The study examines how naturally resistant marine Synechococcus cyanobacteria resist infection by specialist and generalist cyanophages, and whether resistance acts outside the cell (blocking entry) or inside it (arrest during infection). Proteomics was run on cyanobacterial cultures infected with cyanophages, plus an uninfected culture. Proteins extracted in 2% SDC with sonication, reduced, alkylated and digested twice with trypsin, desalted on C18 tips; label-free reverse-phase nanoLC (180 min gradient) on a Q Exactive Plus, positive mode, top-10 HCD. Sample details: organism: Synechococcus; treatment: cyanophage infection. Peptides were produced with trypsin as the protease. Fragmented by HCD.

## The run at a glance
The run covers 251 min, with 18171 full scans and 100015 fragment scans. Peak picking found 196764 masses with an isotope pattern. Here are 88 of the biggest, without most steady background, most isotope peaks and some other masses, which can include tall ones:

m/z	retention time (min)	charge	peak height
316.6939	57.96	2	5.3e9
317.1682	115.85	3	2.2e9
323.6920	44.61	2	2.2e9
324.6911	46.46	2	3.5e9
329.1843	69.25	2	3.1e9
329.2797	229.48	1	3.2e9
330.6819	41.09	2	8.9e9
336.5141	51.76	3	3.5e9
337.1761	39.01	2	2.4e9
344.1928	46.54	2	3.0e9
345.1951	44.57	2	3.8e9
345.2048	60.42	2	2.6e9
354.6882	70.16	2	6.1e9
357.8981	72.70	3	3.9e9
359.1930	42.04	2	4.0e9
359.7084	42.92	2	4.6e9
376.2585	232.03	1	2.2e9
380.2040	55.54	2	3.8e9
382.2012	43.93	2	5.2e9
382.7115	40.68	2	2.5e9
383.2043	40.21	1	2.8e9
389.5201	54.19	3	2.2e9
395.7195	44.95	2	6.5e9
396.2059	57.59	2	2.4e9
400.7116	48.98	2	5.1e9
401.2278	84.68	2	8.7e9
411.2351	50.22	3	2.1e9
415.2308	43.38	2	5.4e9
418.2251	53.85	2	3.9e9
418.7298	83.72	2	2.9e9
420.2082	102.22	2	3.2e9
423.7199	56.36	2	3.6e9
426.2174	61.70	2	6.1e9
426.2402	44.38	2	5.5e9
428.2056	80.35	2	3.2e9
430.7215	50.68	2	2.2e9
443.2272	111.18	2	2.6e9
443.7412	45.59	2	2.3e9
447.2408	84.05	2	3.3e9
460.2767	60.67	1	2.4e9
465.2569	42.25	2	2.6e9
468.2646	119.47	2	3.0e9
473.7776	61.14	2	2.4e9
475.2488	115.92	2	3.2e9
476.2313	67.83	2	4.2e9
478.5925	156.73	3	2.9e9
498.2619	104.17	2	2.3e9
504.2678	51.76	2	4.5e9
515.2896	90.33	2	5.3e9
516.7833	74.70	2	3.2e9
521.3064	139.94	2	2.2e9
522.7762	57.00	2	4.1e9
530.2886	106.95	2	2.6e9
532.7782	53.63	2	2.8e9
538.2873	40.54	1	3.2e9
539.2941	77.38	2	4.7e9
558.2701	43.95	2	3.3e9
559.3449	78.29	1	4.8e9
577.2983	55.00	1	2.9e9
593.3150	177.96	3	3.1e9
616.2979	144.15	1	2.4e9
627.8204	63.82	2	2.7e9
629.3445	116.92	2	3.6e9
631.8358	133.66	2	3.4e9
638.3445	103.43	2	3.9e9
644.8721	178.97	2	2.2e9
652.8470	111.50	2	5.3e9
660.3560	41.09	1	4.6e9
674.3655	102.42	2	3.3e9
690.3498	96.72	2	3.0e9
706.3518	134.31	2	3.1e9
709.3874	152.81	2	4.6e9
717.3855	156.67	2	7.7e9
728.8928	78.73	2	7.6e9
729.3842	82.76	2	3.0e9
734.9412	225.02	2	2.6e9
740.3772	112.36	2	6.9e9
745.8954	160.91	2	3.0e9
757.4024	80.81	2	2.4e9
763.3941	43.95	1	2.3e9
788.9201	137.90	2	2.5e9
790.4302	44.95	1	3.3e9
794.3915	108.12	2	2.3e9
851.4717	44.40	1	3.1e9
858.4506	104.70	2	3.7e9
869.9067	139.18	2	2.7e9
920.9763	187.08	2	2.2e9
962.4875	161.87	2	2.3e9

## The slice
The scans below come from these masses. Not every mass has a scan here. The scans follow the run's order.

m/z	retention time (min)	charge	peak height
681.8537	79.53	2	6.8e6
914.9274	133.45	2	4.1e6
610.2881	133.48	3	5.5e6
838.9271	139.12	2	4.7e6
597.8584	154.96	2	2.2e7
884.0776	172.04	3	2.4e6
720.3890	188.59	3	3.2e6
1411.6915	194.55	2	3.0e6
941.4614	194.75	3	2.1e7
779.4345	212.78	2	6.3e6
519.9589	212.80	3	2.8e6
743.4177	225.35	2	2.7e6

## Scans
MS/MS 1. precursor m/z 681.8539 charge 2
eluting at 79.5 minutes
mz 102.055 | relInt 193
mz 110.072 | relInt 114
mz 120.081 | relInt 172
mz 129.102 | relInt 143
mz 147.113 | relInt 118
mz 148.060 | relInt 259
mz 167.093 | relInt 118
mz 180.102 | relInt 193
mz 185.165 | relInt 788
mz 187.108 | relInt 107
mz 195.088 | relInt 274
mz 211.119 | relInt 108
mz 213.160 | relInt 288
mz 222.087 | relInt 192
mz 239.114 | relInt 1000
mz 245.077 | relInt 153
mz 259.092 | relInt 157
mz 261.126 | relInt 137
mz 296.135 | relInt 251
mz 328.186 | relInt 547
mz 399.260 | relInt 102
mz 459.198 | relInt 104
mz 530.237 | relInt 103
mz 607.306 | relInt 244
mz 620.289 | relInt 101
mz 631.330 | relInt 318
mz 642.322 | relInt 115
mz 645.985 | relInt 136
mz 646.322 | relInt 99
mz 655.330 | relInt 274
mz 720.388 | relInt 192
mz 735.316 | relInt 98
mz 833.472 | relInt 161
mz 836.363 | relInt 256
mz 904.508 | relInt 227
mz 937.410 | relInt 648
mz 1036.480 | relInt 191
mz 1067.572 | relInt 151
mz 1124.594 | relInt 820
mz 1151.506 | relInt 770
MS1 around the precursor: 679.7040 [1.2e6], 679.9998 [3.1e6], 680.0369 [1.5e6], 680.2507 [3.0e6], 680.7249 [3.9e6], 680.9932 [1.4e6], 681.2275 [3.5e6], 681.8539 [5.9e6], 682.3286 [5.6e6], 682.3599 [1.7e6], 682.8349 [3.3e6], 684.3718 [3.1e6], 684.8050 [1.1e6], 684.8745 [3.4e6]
Suggested sequence: THGYALLSSGGTAK
Match confidence: near certain
Annotation: {"imm H": 110.072, "y1-H2O": 129.102, "y1": 147.113, "a2": 211.119, "b2": 239.114, "b3": 296.135, "b4": 459.198, "b5": 530.237, "y7": 607.306, "y13++": 631.330, "y8": 720.388, "y9": 833.472, "y10": 904.508, "y11": 1067.572, "y12": 1124.594}

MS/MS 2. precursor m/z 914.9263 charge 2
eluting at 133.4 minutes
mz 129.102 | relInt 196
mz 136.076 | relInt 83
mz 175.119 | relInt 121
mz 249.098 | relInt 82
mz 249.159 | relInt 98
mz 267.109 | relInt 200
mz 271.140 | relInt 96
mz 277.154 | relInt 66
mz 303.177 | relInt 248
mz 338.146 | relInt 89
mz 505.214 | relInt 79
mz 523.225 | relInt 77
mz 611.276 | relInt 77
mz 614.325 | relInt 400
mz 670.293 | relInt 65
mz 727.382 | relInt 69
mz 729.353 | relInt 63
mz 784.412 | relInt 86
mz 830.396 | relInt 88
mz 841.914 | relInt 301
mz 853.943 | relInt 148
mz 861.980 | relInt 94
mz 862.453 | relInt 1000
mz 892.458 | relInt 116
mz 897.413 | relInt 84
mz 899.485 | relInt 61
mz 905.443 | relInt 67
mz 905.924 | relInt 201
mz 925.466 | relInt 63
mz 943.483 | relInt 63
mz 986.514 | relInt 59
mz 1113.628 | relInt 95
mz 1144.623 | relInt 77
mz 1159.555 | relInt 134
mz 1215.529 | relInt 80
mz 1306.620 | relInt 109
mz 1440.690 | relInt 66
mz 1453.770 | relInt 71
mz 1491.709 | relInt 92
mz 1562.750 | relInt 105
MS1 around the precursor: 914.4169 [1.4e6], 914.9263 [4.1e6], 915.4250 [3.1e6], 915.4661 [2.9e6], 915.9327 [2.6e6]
Suggested sequence: EHANAFSELTDPVDQR
Match confidence: near certain
Annotation: {"y1": 175.119, "b2-H2O": 249.098, "b2": 267.109, "y2": 303.177, "b3": 338.146, "b5-H2O": 505.214, "b5": 523.225, "y5": 614.325, "b6": 670.293, "y6": 729.353, "y7": 830.396, "precursor-H2O++": 905.924, "y8-H2O": 925.466, "y8": 943.483, "y10": 1159.555, "b11": 1215.529, "y11": 1306.620, "y13": 1491.709, "y14": 1562.750}

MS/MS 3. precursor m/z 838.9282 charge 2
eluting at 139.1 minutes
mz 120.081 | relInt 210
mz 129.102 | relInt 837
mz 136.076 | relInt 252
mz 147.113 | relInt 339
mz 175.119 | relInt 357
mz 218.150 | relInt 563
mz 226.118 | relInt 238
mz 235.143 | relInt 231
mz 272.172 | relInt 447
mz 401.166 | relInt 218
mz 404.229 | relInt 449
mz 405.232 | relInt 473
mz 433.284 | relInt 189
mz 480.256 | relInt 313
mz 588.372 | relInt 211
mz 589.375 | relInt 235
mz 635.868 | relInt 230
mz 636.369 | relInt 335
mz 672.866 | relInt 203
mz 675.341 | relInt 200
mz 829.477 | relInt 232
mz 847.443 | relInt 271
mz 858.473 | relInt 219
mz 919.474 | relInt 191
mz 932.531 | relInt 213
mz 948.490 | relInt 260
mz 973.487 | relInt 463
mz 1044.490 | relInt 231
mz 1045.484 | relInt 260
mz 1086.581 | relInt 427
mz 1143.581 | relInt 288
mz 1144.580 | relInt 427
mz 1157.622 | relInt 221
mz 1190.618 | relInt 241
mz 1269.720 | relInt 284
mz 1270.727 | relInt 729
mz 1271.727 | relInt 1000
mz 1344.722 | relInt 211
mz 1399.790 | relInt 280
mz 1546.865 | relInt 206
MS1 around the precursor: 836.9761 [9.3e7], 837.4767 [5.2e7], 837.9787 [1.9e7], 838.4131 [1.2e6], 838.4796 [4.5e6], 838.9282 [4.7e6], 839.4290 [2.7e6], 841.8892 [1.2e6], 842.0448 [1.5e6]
Suggested sequence: YVEQALDGDEVVIAR
Match confidence: very likely
Annotation: {"imm Y": 136.076, "y1": 175.119, "a2": 235.143, "y8": 858.473, "y9": 973.487, "y10": 1086.581, "y11": 1157.622}

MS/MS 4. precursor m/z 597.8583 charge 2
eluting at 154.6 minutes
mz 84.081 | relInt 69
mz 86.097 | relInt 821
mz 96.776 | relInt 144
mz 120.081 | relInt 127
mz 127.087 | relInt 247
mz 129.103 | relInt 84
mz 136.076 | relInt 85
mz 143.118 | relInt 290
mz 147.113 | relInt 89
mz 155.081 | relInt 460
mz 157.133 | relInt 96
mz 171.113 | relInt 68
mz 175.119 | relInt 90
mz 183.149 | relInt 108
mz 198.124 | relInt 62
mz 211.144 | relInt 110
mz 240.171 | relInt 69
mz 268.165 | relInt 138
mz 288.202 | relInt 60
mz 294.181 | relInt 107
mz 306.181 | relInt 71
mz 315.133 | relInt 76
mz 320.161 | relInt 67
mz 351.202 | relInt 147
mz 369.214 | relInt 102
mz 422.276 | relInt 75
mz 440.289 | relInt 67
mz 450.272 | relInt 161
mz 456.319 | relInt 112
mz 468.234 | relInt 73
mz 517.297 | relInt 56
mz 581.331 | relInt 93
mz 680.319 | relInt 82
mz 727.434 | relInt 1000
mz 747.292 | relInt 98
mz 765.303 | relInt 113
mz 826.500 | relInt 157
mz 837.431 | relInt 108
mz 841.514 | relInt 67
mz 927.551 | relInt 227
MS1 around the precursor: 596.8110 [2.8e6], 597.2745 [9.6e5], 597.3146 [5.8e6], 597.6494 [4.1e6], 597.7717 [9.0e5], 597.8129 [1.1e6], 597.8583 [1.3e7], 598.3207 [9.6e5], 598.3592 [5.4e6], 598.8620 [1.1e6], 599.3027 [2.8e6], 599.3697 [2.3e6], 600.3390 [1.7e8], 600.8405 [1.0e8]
Suggested sequence: GPLTVPLEQLK
Match confidence: near certain
Annotation: {"imm K-NH3": 84.081, "imm L/I": 86.097, "a2": 127.087, "y1-H2O": 129.103, "y1": 147.113, "b2": 155.081, "int(PL-CO)": 183.149, "int(PL)": 211.144, "a3": 240.171, "b3": 268.165, "b4-H2O": 351.202, "b4": 369.214, "b5-H2O": 450.272, "y4": 517.297, "int(PLEQL)": 581.331, "y6": 727.434, "y7": 826.500, "y8": 927.551}

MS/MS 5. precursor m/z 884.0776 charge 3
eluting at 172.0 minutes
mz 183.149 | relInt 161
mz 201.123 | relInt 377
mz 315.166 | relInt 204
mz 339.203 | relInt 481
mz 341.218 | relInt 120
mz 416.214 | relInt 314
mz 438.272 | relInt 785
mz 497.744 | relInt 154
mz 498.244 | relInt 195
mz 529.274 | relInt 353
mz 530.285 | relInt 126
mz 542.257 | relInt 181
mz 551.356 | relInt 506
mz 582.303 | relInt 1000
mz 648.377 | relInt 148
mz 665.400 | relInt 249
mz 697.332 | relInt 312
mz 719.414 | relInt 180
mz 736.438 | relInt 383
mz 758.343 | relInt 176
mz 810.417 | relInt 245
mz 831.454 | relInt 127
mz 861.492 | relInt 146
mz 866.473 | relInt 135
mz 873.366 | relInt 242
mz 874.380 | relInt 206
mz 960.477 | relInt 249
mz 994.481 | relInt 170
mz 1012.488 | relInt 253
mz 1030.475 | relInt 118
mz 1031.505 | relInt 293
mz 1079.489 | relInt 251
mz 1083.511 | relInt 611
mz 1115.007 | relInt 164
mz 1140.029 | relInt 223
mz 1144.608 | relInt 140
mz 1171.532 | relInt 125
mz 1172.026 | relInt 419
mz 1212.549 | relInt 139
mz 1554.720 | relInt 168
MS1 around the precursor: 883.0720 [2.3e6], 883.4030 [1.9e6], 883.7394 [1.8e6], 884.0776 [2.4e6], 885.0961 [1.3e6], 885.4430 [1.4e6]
Suggested sequence: LFVC[Carbamidomethyl]DEQLTETVEPIDGGDPQER as its M+3 isotope
Match confidence: toss-up
Competing matches: LFVC[Carbamidomethyl]DEQ[Deamidated]LTETVEPIDGGDPQER as its M+2 isotope - long shot
Annotation (best match): {"y4": 529.274, "y10++": 542.257, "y7": 758.343, "y8": 873.366, "b7-H2O": 874.380, "y10": 1083.511, "y11": 1212.549}

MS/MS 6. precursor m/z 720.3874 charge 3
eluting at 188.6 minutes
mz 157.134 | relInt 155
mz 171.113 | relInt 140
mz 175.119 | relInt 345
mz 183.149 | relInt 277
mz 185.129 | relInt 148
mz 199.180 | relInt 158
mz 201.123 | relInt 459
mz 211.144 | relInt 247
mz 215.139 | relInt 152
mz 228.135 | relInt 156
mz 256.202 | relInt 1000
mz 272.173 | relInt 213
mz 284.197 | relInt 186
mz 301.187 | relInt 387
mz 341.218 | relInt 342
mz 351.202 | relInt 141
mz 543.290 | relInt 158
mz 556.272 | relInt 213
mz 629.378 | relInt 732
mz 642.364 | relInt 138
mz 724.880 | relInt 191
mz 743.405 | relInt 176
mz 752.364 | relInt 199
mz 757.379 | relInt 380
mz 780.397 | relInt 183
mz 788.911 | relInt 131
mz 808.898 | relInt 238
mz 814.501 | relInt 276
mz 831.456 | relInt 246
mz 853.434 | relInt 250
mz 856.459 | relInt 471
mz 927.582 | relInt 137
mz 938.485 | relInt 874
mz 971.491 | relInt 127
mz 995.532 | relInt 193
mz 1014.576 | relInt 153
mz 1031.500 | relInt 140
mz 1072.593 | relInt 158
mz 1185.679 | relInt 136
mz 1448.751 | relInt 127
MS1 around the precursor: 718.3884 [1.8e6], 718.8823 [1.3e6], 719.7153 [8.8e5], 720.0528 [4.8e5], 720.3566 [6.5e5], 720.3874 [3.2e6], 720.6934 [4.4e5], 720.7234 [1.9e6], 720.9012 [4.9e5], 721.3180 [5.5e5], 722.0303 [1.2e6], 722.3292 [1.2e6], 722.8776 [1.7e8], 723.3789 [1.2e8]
Suggested sequence: [Carbamidomethyl]-IIGLEQGADDYLGKPFLPR
Match confidence: likely
Annotation: {"b1": 171.113, "y1": 175.119, "int(LP-CO)": 183.149, "int(LP)": 211.144, "a2": 256.202, "y2": 272.173, "b2": 284.197, "b3": 341.218, "y5": 629.378, "y13++": 724.880, "b14-NH3++": 757.379, "y14-NH3++": 780.397, "y14++": 788.911, "y7": 814.501, "y15++": 853.434, "y8": 927.582, "y17++": 938.485, "y13": 1448.751}

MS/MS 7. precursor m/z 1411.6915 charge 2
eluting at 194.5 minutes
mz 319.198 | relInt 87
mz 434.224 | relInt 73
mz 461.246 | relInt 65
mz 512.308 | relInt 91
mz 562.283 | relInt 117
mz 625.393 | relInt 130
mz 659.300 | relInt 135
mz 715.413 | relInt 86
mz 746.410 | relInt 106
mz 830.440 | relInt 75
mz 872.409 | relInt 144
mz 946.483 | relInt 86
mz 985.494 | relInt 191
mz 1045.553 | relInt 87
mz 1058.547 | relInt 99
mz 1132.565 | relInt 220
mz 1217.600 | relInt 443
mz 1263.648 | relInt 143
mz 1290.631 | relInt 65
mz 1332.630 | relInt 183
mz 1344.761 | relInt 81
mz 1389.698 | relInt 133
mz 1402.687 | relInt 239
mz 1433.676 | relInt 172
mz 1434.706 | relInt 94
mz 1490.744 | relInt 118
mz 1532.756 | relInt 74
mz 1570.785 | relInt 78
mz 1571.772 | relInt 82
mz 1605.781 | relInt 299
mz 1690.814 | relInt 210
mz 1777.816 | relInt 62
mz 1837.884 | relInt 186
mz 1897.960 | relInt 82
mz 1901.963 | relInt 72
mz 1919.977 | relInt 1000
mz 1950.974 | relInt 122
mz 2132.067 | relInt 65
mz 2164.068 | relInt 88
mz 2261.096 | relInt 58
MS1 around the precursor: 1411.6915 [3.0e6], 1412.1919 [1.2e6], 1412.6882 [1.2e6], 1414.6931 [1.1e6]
Suggested sequence: KQTGEDNVLFGTVTN[Deamidated]GDVAEAIQDATK
Match confidence: near certain
Annotation: {"y3": 319.198, "y4": 434.224, "y5": 562.283, "b6": 659.300, "y7": 746.410, "b8": 872.409, "y9": 946.483, "b9": 985.494, "y10": 1045.553, "b10": 1132.565, "y12": 1217.600, "b12": 1290.631, "y13": 1332.630, "b13": 1389.698, "precursor-H2O++": 1402.687, "y14": 1433.676, "b14": 1490.744, "y15": 1532.756, "b15": 1605.781, "y17": 1690.814, "b17": 1777.816, "y18": 1837.884, "y19": 1950.974, "y21": 2164.068, "b22": 2261.096}

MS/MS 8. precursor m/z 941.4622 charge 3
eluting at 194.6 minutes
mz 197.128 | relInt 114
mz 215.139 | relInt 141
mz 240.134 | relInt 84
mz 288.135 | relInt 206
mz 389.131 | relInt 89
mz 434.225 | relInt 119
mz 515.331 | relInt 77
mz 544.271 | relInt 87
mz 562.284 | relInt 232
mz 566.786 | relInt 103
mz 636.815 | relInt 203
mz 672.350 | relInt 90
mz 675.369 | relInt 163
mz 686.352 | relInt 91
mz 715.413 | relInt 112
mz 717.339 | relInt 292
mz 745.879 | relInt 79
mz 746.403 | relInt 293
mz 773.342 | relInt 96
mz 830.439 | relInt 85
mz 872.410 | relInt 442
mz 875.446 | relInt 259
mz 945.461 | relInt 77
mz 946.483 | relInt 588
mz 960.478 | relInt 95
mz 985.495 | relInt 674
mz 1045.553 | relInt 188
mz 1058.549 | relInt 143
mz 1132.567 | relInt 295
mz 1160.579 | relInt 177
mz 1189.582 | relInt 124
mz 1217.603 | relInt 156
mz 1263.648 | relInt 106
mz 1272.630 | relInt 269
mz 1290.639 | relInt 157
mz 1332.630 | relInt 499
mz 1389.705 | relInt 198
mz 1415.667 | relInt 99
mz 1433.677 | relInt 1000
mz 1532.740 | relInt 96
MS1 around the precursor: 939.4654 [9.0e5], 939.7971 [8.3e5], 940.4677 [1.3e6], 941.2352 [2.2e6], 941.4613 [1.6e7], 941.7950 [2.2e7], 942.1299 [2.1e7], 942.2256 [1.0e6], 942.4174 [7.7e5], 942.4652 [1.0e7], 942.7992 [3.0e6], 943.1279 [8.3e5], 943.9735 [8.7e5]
The same neutral mass as scan 7, in a different charge state and at about the same time. Shared peaks include scan 7's y5, y7, y9, y10, y12, y13, y14 and y15.
Suggested sequence: KQTGEDNVLFGTVTN[Deamidated]GDVAEAIQDATK
Match confidence: near certain
Annotation: {"b2-NH3": 240.134, "int(TN[Deamidated]GD)": 389.131, "y4": 434.225, "b5": 544.271, "y5": 562.284, "b10++": 566.786, "b12-H2O++": 636.815, "y6": 675.369, "b13-H2O++": 686.352, "y14++": 717.339, "b14++": 745.879, "y7": 746.403, "b7": 773.342, "b8": 872.410, "y8": 875.446, "y9": 946.483, "b9": 985.495, "y10": 1045.553, "b10": 1132.567, "y11": 1160.579, "b11": 1189.582, "y12": 1217.603, "b12-H2O": 1272.630, "b12": 1290.639, "y13": 1332.630, "b13": 1389.705, "y14-H2O": 1415.667, "y14": 1433.677, "y15": 1532.740}

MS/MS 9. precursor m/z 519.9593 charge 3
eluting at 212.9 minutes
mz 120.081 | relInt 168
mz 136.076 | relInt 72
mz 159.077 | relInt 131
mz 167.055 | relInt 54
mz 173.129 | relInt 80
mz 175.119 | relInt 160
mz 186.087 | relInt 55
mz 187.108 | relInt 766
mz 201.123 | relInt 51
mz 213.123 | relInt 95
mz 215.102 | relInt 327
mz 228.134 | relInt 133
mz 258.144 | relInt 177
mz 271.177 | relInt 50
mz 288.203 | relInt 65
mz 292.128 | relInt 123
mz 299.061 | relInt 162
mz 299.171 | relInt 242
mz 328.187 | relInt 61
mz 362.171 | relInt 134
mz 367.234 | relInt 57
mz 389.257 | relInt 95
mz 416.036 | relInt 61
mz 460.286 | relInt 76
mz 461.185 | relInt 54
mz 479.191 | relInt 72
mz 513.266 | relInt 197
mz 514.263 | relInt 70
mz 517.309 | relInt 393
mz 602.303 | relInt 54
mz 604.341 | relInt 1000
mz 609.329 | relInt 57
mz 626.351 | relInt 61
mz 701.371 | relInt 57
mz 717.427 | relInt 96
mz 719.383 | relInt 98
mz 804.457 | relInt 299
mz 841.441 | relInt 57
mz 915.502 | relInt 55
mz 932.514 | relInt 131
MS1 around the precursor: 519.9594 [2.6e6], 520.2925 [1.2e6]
Suggested sequence: DVLNALQSLSGATLR
Match confidence: near certain
Annotation: {"int(SL-CO)": 173.129, "y1": 175.119, "int(NA)": 186.087, "a2": 187.108, "int(SL)": 201.123, "b2": 215.102, "int(LN)": 228.134, "int(LSG)": 258.144, "y2-NH3": 271.177, "y2": 288.203, "int(LNA)": 299.171, "b3": 328.187, "y4": 460.286, "b5": 513.266, "y5": 517.309, "y6": 604.341, "b6-NH3": 609.329, "b6": 626.351, "y7": 717.427, "y8": 804.457, "b8": 841.441, "y9": 932.514}

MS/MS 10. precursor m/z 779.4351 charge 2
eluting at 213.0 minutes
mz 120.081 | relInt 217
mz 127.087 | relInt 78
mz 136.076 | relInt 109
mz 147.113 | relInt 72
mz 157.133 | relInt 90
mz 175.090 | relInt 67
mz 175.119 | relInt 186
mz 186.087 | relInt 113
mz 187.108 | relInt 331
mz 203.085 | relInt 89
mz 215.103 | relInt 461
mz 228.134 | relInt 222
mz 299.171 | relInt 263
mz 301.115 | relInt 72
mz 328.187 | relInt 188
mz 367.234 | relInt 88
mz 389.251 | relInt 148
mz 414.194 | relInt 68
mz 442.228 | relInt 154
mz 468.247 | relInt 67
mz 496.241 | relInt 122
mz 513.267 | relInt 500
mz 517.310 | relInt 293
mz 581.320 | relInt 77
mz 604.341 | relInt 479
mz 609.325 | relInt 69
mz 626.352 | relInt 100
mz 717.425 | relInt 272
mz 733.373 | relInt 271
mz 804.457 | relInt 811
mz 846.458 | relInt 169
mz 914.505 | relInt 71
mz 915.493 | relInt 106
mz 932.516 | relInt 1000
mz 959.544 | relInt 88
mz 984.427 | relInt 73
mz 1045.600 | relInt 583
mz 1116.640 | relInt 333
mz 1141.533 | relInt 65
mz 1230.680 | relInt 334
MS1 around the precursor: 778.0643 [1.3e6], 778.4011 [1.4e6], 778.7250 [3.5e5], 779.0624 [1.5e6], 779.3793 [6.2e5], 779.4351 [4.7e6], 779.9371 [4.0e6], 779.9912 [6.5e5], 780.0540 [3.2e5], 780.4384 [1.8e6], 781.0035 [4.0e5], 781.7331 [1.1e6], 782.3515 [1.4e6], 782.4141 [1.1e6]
Same neutral mass as scan 9, in a different charge state and at about the same time. Recurring here: that scan's b5, b6, y1, y5, y6, y7, y8 and y9.
Suggested sequence: DVLNALQSLSGATLR
Match confidence: near certain
Annotation: {"y1": 175.119, "int(NA)": 186.087, "a2": 187.108, "b2": 215.103, "int(LN)": 228.134, "int(LNA)": 299.171, "b3": 328.187, "y3": 389.251, "b4": 442.228, "b5-NH3": 496.241, "b5": 513.267, "y5": 517.310, "y6": 604.341, "b6-NH3": 609.325, "b6": 626.352, "y7": 717.425, "y8": 804.457, "y9-H2O": 914.505, "y9-NH3": 915.493, "y9": 932.516, "y10": 1045.600, "y11": 1116.640, "y12": 1230.680}

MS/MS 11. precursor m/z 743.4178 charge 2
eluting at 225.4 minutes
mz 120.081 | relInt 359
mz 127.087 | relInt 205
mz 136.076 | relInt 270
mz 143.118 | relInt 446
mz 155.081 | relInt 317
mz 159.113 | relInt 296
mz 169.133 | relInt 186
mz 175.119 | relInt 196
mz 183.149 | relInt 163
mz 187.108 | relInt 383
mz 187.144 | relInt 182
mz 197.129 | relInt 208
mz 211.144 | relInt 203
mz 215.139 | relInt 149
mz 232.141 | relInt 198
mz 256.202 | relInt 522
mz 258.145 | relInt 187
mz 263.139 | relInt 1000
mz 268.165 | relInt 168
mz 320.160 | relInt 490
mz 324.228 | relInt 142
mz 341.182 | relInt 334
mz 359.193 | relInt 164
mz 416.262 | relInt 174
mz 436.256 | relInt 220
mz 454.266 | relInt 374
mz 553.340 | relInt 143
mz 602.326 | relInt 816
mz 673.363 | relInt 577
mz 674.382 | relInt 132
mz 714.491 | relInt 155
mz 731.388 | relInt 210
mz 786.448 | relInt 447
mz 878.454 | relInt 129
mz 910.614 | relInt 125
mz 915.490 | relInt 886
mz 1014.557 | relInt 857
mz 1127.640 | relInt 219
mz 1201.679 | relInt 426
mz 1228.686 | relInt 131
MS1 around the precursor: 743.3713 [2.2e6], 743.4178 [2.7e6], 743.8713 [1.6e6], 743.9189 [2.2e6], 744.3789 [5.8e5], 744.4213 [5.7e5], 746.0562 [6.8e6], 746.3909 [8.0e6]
Suggested sequence: SVATLVELAGEALGR
Match confidence: near certain
Annotation: {"a2": 159.113, "y1": 175.119, "b2": 187.108, "int(TL-CO)": 187.144, "int(TL-H2O)": 197.129, "int(TL)": 215.139, "y2": 232.141, "b3": 258.145, "b4-H2O": 341.182, "b4": 359.193, "y4": 416.262, "b5-H2O": 454.266, "b6-H2O": 553.340, "y6": 602.326, "y7": 673.363, "y8": 786.448, "y9": 915.490, "y10": 1014.557, "y11": 1127.640, "y12": 1228.686}

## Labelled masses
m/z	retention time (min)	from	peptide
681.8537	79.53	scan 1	THGYALLSSGGTAK
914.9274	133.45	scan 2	EHANAFSELTDPVDQR
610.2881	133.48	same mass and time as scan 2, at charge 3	EHANAFSELTDPVDQR
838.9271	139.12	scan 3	YVEQALDGDEVVIAR
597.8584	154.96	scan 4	GPLTVPLEQLK
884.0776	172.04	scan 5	LFVC[Carbamidomethyl]DEQLTETVEPIDGGDPQER as its M+3 isotope (uncertain)
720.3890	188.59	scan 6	[Carbamidomethyl]-IIGLEQGADDYLGKPFLPR (uncertain)
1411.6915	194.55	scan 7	KQTGEDNVLFGTVTN[Deamidated]GDVAEAIQDATK
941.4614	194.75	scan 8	KQTGEDNVLFGTVTN[Deamidated]GDVAEAIQDATK
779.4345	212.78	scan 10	DVLNALQSLSGATLR
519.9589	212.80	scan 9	DVLNALQSLSGATLR
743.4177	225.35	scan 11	SVATLVELAGEALGR